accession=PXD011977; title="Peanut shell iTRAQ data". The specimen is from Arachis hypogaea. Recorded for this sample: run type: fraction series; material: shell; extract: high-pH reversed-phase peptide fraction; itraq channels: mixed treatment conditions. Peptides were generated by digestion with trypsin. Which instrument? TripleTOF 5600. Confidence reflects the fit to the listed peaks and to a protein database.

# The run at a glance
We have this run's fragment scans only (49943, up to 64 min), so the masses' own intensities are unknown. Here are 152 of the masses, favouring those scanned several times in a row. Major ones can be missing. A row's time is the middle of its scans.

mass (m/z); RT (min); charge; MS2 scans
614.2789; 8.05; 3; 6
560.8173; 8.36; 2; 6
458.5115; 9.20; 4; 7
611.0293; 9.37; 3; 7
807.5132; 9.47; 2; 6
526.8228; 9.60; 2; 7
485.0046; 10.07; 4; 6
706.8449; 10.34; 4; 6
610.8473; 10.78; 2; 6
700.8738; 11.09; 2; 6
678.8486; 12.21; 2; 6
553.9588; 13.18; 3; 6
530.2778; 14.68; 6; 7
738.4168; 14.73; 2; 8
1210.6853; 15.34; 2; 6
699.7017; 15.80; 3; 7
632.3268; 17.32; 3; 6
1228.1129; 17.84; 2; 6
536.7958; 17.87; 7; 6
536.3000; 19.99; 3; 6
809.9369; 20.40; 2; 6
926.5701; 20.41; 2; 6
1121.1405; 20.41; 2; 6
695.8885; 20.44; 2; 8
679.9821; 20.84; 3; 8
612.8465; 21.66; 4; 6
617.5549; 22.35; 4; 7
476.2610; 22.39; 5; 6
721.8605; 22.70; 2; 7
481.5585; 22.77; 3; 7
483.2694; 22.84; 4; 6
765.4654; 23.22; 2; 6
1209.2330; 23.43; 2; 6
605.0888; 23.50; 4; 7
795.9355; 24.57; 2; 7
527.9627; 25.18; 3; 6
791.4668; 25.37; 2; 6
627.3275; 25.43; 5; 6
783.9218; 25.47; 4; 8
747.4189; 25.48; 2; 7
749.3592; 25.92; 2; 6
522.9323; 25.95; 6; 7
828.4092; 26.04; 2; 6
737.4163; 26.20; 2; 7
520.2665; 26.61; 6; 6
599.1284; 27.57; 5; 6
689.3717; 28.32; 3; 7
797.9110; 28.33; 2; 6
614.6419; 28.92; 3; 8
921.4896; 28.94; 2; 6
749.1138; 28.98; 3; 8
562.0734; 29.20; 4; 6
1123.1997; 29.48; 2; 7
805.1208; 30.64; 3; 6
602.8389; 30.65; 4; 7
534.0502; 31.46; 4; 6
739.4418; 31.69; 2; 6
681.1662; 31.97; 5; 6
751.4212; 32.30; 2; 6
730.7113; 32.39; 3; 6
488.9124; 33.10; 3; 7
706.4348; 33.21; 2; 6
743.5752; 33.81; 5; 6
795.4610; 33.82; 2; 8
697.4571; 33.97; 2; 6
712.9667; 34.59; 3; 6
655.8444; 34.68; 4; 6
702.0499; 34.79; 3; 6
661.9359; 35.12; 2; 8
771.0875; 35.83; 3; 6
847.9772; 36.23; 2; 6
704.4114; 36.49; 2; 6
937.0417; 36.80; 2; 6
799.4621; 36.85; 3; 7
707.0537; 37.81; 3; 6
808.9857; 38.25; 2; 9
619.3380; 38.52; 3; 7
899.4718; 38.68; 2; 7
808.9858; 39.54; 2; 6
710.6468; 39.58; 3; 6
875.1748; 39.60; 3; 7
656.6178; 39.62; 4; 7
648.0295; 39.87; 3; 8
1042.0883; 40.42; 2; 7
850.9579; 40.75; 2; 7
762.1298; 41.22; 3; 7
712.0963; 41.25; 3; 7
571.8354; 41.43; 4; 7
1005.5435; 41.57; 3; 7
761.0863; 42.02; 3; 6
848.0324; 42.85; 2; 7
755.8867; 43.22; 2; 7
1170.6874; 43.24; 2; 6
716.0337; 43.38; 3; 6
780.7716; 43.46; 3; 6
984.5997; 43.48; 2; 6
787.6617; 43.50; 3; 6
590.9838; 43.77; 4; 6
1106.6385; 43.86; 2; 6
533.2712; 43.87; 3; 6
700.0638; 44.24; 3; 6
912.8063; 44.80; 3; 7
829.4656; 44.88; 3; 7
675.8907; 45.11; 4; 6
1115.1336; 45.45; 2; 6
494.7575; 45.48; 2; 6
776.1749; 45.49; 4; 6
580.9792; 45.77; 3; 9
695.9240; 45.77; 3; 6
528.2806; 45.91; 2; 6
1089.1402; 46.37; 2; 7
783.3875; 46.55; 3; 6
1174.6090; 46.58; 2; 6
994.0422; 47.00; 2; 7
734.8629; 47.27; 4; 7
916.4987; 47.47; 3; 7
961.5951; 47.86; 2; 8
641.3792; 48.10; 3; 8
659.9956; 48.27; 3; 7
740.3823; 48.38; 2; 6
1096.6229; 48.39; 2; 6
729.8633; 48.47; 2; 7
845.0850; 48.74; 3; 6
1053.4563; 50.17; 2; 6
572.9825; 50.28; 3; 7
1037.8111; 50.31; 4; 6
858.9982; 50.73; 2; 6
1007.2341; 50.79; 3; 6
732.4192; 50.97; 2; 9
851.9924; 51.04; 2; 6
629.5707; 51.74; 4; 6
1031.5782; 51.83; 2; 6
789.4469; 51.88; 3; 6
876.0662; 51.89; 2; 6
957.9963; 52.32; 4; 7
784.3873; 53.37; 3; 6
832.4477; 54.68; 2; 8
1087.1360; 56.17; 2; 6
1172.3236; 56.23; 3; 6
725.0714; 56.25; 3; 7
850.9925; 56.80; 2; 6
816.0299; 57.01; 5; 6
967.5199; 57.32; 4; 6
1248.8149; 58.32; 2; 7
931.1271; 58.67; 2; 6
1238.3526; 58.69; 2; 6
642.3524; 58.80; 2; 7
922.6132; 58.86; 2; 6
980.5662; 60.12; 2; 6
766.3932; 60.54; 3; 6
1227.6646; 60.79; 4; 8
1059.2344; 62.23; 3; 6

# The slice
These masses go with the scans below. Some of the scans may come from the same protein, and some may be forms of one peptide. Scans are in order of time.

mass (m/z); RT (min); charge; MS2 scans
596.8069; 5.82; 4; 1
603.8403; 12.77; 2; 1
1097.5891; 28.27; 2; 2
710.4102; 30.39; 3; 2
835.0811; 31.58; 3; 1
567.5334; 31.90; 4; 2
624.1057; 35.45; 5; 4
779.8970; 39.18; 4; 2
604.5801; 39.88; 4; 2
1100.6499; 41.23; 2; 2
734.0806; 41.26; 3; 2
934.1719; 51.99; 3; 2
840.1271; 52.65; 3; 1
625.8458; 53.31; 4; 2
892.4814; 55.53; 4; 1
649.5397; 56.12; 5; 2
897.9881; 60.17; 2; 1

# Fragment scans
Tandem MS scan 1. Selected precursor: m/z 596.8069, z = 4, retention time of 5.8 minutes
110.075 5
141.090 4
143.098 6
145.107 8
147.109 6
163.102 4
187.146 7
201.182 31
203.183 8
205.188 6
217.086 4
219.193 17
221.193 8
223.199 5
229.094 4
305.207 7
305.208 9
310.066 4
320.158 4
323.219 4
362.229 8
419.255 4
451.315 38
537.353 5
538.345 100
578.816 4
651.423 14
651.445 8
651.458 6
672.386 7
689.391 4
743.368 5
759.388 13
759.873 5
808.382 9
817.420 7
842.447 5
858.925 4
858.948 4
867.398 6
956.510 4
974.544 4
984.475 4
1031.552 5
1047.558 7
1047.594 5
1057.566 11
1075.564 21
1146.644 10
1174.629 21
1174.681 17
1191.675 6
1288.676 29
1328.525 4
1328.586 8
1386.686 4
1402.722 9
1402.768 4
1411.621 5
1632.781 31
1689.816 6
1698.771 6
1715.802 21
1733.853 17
Best match: (itraq8)-GGGGRPSTTVNNDDTLSK(itraq8)
Probability: 99%
Ions assigned:
  451.315 y1
  538.345 y2
  651.423 y3
  362.229 b1
  419.255 b2
  689.391 b5
  974.544 b8
  1075.564 b9
  1174.629 b10
  1288.676 b11
  1402.722 b12
  759.388 b13(2+)
  1632.781 b14
  1733.853 b15
  867.398 b15(2+)
  672.386 b5-NH3
  956.510 b8-H2O
  1057.566 b9-H2O
  578.816 b10-H2O(2+)
  808.382 b14-NH3(2+)
  1715.802 b15-H2O
  858.925 b15-NH3(2+)
  1146.644 a10
  305.208 cleaved tag

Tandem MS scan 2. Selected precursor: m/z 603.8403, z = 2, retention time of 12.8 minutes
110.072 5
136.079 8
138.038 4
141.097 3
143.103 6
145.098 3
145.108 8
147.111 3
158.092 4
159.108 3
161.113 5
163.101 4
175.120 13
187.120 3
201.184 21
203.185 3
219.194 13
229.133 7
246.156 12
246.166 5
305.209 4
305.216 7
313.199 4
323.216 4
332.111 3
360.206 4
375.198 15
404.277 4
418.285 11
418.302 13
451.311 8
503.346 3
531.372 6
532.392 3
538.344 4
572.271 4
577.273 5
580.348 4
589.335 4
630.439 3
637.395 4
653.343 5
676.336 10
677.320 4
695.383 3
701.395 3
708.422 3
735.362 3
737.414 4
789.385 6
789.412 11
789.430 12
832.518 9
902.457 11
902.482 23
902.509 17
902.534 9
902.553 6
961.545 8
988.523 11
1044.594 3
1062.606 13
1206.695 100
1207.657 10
Best match: (itraq8)-LIVSDEAR
Probability: 98%
Ions assigned:
  175.120 y1
  246.156 y2
  375.198 y3
  676.336 y6
  789.412 y7
  418.302 b1
  531.372 b2
  630.439 b3
  832.518 b5
  961.545 b6
  158.092 y1-NH3
  229.133 y2-NH3
  1206.695 p
  332.111 internal-SDE

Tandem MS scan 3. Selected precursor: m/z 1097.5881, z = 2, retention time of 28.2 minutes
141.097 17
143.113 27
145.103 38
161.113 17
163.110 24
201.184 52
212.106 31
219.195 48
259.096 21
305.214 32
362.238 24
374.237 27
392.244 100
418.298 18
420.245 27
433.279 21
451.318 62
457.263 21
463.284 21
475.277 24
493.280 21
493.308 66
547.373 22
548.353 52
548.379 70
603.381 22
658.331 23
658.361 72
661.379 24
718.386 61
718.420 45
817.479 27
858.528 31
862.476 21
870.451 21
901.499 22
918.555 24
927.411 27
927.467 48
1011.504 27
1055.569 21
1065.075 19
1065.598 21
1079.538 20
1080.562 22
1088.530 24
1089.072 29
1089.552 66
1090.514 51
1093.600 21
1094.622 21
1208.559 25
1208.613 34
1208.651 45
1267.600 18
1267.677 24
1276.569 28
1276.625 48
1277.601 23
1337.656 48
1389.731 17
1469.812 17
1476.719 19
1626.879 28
Best match: (itraq8)-GAGLDVFENEPNVPK(itraq8)
Probability: 90%
Ions assigned:
  451.318 y1
  548.379 y2
  858.528 y5
  362.238 b1
  433.279 b2
  603.381 b4
  718.420 b5
  817.479 b6
  1093.600 b8
  1065.598 a8
  1089.072 p-NH3(2+)
  305.214 cleaved tag

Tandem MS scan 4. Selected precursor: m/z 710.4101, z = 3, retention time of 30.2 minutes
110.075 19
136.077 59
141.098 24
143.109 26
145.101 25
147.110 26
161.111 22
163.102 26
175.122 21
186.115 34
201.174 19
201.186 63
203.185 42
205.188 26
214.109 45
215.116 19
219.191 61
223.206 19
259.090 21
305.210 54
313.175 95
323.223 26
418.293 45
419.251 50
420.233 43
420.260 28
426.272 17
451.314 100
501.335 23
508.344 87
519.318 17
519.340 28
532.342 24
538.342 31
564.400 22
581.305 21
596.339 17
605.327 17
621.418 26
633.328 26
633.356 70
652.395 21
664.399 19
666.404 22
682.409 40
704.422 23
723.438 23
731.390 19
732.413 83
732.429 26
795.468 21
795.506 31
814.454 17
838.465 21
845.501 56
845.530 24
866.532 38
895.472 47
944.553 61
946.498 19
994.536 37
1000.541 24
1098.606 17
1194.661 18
Best match: (itraq8)-DVNVLVVGSTGYIGK(itraq8)
Probability: 99%
Ions assigned:
  451.314 y1
  508.344 y2
  621.418 y3
  420.233 b1
  519.318 b2
  633.356 b3
  732.413 b4
  845.501 b5
  944.553 b6
  704.422 p-H2O(3+)
  426.272 internal-VNVL
  136.077 imm Y
  305.210 cleaved tag

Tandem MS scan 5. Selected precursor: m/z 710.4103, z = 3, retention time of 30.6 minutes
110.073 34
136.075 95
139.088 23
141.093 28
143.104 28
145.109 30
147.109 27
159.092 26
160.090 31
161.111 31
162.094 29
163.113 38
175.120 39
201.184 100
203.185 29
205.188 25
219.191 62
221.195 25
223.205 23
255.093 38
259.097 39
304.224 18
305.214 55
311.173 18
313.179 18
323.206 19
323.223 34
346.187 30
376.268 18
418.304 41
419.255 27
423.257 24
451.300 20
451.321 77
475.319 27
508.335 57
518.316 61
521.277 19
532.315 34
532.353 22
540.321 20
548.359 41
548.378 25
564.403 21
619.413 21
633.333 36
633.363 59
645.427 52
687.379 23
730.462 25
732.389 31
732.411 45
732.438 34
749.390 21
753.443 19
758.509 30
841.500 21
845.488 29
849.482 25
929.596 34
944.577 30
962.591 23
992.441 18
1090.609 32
Same precursor as scan 4 and at about the same time. Shared peaks include scan 4's b3, b4, b5, y1 and y2.
Best match: (itraq8)-DVNVLVVGSTGYIGK(itraq8)
Probability: 99%
Ions assigned:
  451.321 y1
  508.335 y2
  841.500 y5
  633.363 b3
  732.411 b4
  845.488 b5
  944.577 b6
  136.075 imm Y

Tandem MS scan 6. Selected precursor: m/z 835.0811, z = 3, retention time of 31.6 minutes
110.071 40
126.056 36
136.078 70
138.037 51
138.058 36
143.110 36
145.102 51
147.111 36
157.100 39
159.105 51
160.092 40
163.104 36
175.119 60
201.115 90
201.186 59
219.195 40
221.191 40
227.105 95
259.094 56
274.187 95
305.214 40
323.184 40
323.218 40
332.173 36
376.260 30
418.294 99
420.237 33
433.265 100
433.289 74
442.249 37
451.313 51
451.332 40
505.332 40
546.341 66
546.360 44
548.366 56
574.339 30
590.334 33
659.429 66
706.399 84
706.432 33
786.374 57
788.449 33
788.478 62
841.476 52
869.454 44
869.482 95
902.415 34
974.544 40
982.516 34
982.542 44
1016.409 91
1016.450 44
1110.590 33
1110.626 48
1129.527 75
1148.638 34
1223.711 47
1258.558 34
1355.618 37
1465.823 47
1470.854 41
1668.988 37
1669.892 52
Best match: (itraq8)-QILEEGSSPEIDDYYADVR
Probability: 99%
Ions assigned:
  175.119 y1
  274.187 y2
  786.374 y6
  1016.450 y8
  1129.527 y9
  1258.558 y10
  1355.618 y11
  433.265 b1
  546.360 b2
  659.429 b3
  788.478 b4
  974.544 b6
  442.249 y4-H2O
  136.078 imm Y
  305.214 cleaved tag

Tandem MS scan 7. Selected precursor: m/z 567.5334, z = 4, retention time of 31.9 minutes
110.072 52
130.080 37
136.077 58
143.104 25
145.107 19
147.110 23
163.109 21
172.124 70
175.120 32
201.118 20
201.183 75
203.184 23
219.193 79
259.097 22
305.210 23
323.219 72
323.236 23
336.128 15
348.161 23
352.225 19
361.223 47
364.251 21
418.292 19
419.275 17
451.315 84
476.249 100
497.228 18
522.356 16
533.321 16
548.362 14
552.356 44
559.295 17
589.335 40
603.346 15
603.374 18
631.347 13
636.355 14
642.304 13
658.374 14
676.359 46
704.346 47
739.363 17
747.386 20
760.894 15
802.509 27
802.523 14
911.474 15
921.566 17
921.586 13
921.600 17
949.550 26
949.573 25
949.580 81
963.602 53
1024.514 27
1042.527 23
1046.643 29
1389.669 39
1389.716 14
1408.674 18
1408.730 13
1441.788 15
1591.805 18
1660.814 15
Best match: (itraq8)-ENYSIMHLDLASLDSVR
Probability: 99%
Ions assigned:
  175.120 y1
  361.223 y3
  476.249 y4
  589.335 y5
  676.359 y6
  747.386 y7
  911.474 b5
  1042.527 b6
  704.346 b9(2+)
  760.894 b10(2+)
  1591.805 b11
  1024.514 b6-H2O
  1389.669 b9-H2O
  1660.814 b12-H2O
  110.072 imm H
  136.077 imm Y

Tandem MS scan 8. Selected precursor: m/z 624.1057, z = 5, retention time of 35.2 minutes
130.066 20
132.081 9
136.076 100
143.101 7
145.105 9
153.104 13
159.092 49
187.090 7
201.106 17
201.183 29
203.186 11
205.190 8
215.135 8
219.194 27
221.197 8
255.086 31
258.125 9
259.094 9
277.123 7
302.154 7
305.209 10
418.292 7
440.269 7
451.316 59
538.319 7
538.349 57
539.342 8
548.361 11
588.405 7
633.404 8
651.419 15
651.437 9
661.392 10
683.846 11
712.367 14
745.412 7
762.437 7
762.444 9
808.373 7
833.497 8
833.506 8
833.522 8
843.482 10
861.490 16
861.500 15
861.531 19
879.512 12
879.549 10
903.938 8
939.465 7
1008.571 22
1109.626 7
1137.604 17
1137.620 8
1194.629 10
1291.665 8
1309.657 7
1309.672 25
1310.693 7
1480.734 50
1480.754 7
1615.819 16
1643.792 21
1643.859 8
Best match: (itraq8)-RAETVFEGDGGGYYAWSSPMLSK(itraq8)
Probability: 99%
Ions assigned:
  451.316 y1
  538.349 y2
  651.437 y3
  879.512 y5
  440.269 y5(2+)
  1310.693 y9
  661.392 b3
  762.444 b4
  861.500 b5
  1008.571 b6
  1137.620 b7
  1194.629 b8
  1309.672 b9
  683.846 b10(2+)
  712.367 b11(2+)
  1480.734 b12
  1643.792 b13
  903.938 b14(2+)
  939.465 b15(2+)
  861.531 y5-H2O
  745.412 b4-NH3
  843.482 b5-H2O
  1291.665 b9-H2O
  633.404 a3
  1109.626 a7
  258.125 internal-AW
  136.076 imm Y
  159.092 imm W
  305.209 cleaved tag

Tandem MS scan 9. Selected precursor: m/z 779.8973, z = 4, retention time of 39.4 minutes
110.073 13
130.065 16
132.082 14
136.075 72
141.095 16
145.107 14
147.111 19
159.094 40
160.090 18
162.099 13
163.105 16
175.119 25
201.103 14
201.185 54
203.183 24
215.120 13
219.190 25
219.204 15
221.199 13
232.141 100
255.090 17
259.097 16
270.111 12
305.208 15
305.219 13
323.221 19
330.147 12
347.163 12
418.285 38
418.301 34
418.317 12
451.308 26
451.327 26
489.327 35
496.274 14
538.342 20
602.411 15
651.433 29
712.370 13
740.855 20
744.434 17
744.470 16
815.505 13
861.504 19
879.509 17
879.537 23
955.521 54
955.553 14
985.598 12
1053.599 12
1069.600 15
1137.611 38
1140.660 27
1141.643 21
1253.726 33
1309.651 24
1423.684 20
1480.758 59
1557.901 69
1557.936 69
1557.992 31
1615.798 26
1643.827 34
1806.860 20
The same neutral mass as scan 8, at another charge, but 4 min later. Shared peaks include that scan's b5, b7, b9, b11(2+), b12, b13, y2 and y3.
Best match: (itraq8)-RAETVFEGDGGGYYAWSSPMLSK(itraq8)
Probability: 99%
Ions assigned:
  538.342 y2
  651.433 y3
  879.537 y5
  1053.599 y7
  861.504 b5
  1137.611 b7
  1309.651 b9
  1423.684 b11
  712.370 b11(2+)
  1480.758 b12
  1643.827 b13
  1806.860 b14
  744.434 b4-H2O
  496.274 b6-NH3(2+)
  1615.798 a13
  136.075 imm Y
  159.094 imm W

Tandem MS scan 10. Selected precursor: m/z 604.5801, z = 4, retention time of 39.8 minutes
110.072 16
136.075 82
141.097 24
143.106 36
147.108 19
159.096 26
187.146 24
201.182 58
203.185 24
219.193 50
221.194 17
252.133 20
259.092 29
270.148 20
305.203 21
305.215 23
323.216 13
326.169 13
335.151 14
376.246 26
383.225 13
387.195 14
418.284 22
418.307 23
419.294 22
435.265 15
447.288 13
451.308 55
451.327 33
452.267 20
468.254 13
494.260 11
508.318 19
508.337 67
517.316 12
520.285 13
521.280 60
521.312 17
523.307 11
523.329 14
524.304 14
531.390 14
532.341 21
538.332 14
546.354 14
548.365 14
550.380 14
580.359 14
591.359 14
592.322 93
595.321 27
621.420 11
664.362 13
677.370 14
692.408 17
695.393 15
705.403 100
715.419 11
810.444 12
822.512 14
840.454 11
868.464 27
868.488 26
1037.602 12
Best match: (itraq8)-TDAIYPATLETISNIGK(itraq8)
Probability: 99%
Ions assigned:
  451.308 y1
  508.337 y2
  621.420 y3
  521.280 b2
  592.322 b3
  705.403 b4
  868.464 b5
  383.225 internal-PATL
  136.075 imm Y

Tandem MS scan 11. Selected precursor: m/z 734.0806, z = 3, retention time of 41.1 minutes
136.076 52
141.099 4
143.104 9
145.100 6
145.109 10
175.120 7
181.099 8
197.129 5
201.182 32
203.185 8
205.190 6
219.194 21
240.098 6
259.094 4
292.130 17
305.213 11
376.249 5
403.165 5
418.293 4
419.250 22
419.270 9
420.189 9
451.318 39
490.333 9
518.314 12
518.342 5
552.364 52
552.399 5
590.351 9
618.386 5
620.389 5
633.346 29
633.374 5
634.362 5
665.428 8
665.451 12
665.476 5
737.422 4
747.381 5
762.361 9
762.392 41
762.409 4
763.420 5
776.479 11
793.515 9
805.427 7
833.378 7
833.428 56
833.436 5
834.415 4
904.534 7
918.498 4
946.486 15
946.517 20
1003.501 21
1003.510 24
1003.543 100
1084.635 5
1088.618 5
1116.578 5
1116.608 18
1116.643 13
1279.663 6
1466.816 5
Best match: (itraq8)-NVDEALGIYQQLTK(itraq8)
Probability: 99%
Ions assigned:
  451.318 y1
  552.364 y2
  665.451 y3
  793.515 y4
  1084.635 y6
  419.250 b1
  518.314 b2
  633.346 b3
  762.392 b4
  833.428 b5
  946.517 b6
  1003.543 b7
  1116.608 b8
  1279.663 b9
  776.479 y4-NH3
  904.534 y5-NH3
  590.351 y7-H2O(2+)
  490.333 a2
  1088.618 a8
  292.130 internal-YQ
  420.189 internal-YQQ
  136.076 imm Y
  305.213 cleaved tag

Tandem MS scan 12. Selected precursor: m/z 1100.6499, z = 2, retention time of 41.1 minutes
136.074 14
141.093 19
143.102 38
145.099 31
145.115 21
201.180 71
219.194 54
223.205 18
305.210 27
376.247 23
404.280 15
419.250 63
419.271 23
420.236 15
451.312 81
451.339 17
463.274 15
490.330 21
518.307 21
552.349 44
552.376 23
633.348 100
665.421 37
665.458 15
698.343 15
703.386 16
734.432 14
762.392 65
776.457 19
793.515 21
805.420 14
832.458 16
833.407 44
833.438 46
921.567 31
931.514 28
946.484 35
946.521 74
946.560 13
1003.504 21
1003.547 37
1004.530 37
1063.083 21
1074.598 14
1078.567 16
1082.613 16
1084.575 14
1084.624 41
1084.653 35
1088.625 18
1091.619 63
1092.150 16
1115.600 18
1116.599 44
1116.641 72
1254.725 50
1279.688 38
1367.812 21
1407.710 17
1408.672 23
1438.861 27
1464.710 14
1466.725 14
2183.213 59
Same neutral mass as scan 11, at another charge and at about the same time. The peaks in common include scan 11's b7, b8, b9, y1, y2, y3, y4 and y6.
Best match: (itraq8)-NVDEALGIYQQLTK(itraq8)
Probability: 99%
Ions assigned:
  451.312 y1
  552.376 y2
  665.458 y3
  793.515 y4
  921.567 y5
  1084.624 y6
  1254.725 y8
  1367.812 y9
  1438.861 y10
  419.250 b1
  633.348 b3
  762.392 b4
  833.438 b5
  946.521 b6
  1003.547 b7
  1116.599 b8
  1279.688 b9
  490.330 a2
  1088.625 a8
  1091.619 p-H2O(2+)
  136.074 imm Y
  305.210 cleaved tag

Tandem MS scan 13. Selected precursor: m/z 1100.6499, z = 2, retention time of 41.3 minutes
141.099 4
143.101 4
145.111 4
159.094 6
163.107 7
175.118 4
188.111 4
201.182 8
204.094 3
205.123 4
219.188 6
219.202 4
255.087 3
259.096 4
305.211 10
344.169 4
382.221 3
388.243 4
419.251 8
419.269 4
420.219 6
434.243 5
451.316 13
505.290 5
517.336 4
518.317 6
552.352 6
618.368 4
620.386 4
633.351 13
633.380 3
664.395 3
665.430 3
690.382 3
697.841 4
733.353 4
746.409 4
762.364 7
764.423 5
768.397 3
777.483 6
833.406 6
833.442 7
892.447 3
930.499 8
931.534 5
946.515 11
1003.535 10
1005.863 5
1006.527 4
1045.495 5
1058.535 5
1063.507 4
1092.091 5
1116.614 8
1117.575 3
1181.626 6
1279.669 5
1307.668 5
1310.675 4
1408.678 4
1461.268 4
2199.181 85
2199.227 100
Same precursor as scan 12 and at about the same time. Shared peaks include that scan's b1, b3, b5, b6, b7, b8, b9 and y1.
Best match: (itraq8)-NVDEALGIYQQLTK(itraq8)
Probability: 99%
Ions assigned:
  451.316 y1
  419.251 b1
  518.317 b2
  633.351 b3
  833.442 b5
  946.515 b6
  1003.535 b7
  1116.614 b8
  1279.669 b9
  1092.091 p-NH3(2+)
  305.211 cleaved tag

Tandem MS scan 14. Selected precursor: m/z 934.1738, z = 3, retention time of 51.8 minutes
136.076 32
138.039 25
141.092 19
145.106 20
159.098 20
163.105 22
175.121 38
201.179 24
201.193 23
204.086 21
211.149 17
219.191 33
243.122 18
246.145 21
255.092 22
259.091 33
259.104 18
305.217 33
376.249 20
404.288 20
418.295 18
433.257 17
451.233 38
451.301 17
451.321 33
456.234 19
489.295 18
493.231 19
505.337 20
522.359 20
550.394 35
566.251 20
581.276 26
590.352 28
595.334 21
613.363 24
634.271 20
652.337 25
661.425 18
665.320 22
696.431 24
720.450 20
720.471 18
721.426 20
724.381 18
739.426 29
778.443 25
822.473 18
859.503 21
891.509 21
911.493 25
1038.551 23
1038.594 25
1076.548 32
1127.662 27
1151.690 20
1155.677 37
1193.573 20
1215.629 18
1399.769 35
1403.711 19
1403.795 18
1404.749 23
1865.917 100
Best match: (itraq8)-SEMPLDVLVC(cam)NAAVYLPTAK(itraq8) selected as M+1
Probability: 30%
Competing matches: (itraq8)-SEMPLDVLVC(cam)N(deam)AAVYLPTAK(itraq8) [20%]
A deamidated peptide is hard to tell from a heavier isotope of the unmodified one.
Ions assigned (best match):
  451.321 y1
  522.359 y2
  720.450 y4
  652.337 b3
  1076.548 b7
  505.337 y2-NH3
  136.076 imm Y
  305.217 cleaved tag

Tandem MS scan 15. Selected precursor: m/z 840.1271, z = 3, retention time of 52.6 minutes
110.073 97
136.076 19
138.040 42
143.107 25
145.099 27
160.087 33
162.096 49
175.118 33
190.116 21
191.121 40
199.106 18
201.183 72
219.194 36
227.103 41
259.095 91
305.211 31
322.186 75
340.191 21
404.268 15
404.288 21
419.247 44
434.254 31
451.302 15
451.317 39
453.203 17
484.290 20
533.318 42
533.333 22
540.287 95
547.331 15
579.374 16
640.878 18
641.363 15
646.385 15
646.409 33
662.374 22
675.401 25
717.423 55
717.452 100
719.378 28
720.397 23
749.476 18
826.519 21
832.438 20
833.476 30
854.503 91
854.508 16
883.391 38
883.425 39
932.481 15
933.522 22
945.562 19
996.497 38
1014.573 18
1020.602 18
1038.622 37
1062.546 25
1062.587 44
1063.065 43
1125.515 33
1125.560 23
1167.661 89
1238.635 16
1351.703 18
Best match: (itraq8)-VEIAHIAELIELPMDHVER
Probability: 99%
Ions assigned:
  175.118 y1
  540.287 y4
  883.425 y7
  996.497 y8
  1125.515 y9
  1238.635 y10
  1351.703 y11
  404.288 b1
  533.318 b2
  646.409 b3
  717.452 b4
  854.503 b5
  484.290 b6(2+)
  1038.622 b7
  1167.661 b8
  640.878 b9(2+)
  1020.602 b7-H2O
  322.186 internal-IAH
  110.073 imm H
  305.211 cleaved tag

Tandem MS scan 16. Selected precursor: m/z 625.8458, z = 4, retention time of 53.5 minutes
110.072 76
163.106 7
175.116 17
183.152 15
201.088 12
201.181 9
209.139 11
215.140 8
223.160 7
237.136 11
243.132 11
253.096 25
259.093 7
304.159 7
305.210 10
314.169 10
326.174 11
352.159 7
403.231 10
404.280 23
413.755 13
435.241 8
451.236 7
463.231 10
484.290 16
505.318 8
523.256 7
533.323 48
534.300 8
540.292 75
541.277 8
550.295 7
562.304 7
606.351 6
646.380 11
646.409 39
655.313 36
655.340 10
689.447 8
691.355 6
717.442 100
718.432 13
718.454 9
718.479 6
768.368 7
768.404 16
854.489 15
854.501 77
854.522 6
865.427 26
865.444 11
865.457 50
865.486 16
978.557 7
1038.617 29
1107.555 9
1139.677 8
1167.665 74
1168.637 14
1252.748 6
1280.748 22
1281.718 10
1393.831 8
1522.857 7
Best match: (itraq8)-VEIAHIAELIELPIDHVER
Probability: 99%
Ions assigned:
  175.116 y1
  304.159 y2
  403.231 y3
  540.292 y4
  655.313 y5
  768.404 y6
  865.457 y7
  404.280 b1
  533.323 b2
  646.409 b3
  717.442 b4
  854.501 b5
  484.290 b6(2+)
  1038.617 b7
  1167.665 b8
  1280.748 b9
  1393.831 b10
  1522.857 b11
  523.256 y4-NH3
  689.447 a4
  1139.677 a8
  1252.748 a9
  201.088 internal-AE
  209.139 internal-HV-CO
  215.140 internal-EI-CO
  237.136 internal-HV
  243.132 internal-EI
  314.169 internal-EIA
  352.159 internal-DHV
  463.231 internal-PIDH
  110.072 imm H
  305.210 cleaved tag

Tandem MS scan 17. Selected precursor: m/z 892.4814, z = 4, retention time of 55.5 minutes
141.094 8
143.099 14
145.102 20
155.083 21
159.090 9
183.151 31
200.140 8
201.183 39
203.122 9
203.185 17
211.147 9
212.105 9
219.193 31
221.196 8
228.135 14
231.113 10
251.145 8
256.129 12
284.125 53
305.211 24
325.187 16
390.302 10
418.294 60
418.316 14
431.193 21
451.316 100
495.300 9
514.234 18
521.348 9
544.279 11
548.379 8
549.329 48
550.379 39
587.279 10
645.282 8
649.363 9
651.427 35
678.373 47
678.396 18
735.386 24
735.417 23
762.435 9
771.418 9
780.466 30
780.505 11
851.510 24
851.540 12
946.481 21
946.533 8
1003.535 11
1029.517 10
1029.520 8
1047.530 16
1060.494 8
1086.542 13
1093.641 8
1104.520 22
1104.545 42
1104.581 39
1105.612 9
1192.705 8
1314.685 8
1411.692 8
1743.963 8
Best match: (itraq8)-LMEGPNTGPINLGNPGEFTMVELAETVK(itraq8)
Probability: 99%
Ions assigned:
  451.316 y1
  550.379 y2
  651.427 y3
  780.466 y4
  851.510 y5
  1093.641 y7
  1192.705 y8
  418.294 b1
  549.329 b2
  678.373 b3
  735.386 b4
  946.481 b6
  1047.530 b7
  1104.581 b8
  1314.685 b10
  1029.520 b7-H2O
  1086.542 b8-H2O
  1411.692 b11-NH3
  390.302 a1
  521.348 a2
  231.113 internal-MV
  305.211 cleaved tag

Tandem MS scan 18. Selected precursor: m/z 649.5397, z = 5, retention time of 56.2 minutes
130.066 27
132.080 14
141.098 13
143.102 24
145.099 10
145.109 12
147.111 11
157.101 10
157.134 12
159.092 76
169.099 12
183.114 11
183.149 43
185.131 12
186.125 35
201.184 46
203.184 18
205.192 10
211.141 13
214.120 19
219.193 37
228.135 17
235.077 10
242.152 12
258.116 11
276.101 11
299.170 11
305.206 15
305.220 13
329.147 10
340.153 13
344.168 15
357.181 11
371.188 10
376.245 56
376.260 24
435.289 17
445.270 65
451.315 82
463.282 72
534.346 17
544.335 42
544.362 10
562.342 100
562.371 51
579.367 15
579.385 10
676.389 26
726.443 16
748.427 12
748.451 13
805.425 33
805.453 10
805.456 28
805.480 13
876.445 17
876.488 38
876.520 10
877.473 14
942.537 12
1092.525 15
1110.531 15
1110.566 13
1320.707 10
Best match: (itraq8)-ASVWGAM(ox)SPIIQEVALNVDSEFQK(itraq8)
Probability: 99%
Ions assigned:
  451.315 y1
  579.385 y2
  726.443 y3
  942.537 y5
  376.245 b1
  463.282 b2
  562.342 b3
  748.427 b4
  805.453 b5
  876.488 b6
  1110.566 b8
  1320.707 b10
  445.270 b2-H2O
  544.335 b3-H2O
  1092.525 b8-H2O
  435.289 a2
  534.346 a3
  157.134 internal-AL-CO
  185.131 internal-AL
  186.125 internal-NV-CO
  214.120 internal-NV
  228.135 internal-LN
  276.101 internal-GAM(ox)
  299.170 internal-ALN
  329.147 internal-NVD
  159.092 imm W

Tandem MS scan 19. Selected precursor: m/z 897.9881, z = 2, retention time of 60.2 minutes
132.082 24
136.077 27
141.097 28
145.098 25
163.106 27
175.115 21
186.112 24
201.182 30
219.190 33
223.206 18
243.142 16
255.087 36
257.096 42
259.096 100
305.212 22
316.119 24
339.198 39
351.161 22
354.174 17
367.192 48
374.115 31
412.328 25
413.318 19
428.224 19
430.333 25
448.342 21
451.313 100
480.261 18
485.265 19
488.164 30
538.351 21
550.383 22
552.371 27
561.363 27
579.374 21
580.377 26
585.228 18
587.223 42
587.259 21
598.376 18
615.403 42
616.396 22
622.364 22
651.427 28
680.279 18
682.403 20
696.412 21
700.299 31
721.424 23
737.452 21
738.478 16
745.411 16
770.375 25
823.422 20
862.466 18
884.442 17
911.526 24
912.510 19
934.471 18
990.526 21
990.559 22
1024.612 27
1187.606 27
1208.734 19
Best match: not identified

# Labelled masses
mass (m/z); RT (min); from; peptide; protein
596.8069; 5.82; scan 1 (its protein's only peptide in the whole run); (itraq8)-GGGGRPSTTVNNDDTLSK(itraq8); XS domain-containing protein (A0A445EGM7) (rests on one peptide)
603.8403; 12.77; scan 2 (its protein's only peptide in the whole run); (itraq8)-LIVSDEAR; ATP synthase subunit d, mitochondrial (A0A444XT34) (rests on one peptide)
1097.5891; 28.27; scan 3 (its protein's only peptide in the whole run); (itraq8)-GAGLDVFENEPNVPK(itraq8); glyoxylate reductase (NADP(+)) (A0A445BPA9) (rests on one peptide)
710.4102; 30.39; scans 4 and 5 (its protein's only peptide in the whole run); (itraq8)-DVNVLVVGSTGYIGK(itraq8); Divinyl chlorophyllide a 8-vinyl-reductase, chloroplastic (A0A445B319) (rests on one peptide)
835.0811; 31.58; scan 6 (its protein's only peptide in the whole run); (itraq8)-QILEEGSSPEIDDYYADVR; Uncharacterized protein (A0A445A1L1) (rests on one peptide)
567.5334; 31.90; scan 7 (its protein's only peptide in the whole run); (itraq8)-ENYSIMHLDLASLDSVR; NADPH-protochlorophyllide oxidoreductase (A0A445BZ81) (rests on one peptide)
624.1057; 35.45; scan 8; (itraq8)-RAETVFEGDGGGYYAWSSPMLSK(itraq8); Cupin type-1 domain-containing protein (A0A445DN63)
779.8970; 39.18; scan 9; (itraq8)-RAETVFEGDGGGYYAWSSPMLSK(itraq8); Cupin type-1 domain-containing protein (A0A445DN63)
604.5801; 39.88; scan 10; (itraq8)-TDAIYPATLETISNIGK(itraq8); PCI domain-containing protein (A0A445B439)
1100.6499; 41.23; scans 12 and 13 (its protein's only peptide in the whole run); (itraq8)-NVDEALGIYQQLTK(itraq8); Uncharacterized protein (A0A444ZT03) (rests on one peptide)
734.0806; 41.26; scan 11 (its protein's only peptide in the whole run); (itraq8)-NVDEALGIYQQLTK(itraq8); Uncharacterized protein (A0A444ZT03) (rests on one peptide)
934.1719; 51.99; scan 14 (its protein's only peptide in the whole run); (itraq8)-SEMPLDVLVC(cam)NAAVYLPTAK(itraq8) selected as M+1 (only a guess); NADPH-protochlorophyllide oxidoreductase (A0A445BZ81), if the peptide is right (rests on one peptide)
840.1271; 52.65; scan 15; (itraq8)-VEIAHIAELIELPMDHVER; PCI domain-containing protein (A0A445B439)
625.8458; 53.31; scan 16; (itraq8)-VEIAHIAELIELPIDHVER; a variant or close relative of PCI domain-containing protein (A0A445B439)
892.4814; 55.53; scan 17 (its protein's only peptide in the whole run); (itraq8)-LMEGPNTGPINLGNPGEFTMVELAETVK(itraq8); UDP-glucuronate decarboxylase (A0A445BVJ9) (rests on one peptide)
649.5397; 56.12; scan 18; (itraq8)-ASVWGAM(ox)SPIIQEVALNVDSEFQK(itraq8); Cupin type-1 domain-containing protein (A0A445DN63)
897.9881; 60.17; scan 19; no label; -

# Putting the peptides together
- Scans 8, 9 and 18: 2 peptides of Cupin type-1 domain-containing protein (Ahy_A03g010686, A0A445DN63). These scans cover residues 68-90 and 376-399 of its 416 residues.
- Scans 10, 15 and 16: 3 peptides of PCI domain-containing protein (Ahy_A10g048042, A0A445B439) or of its close relatives.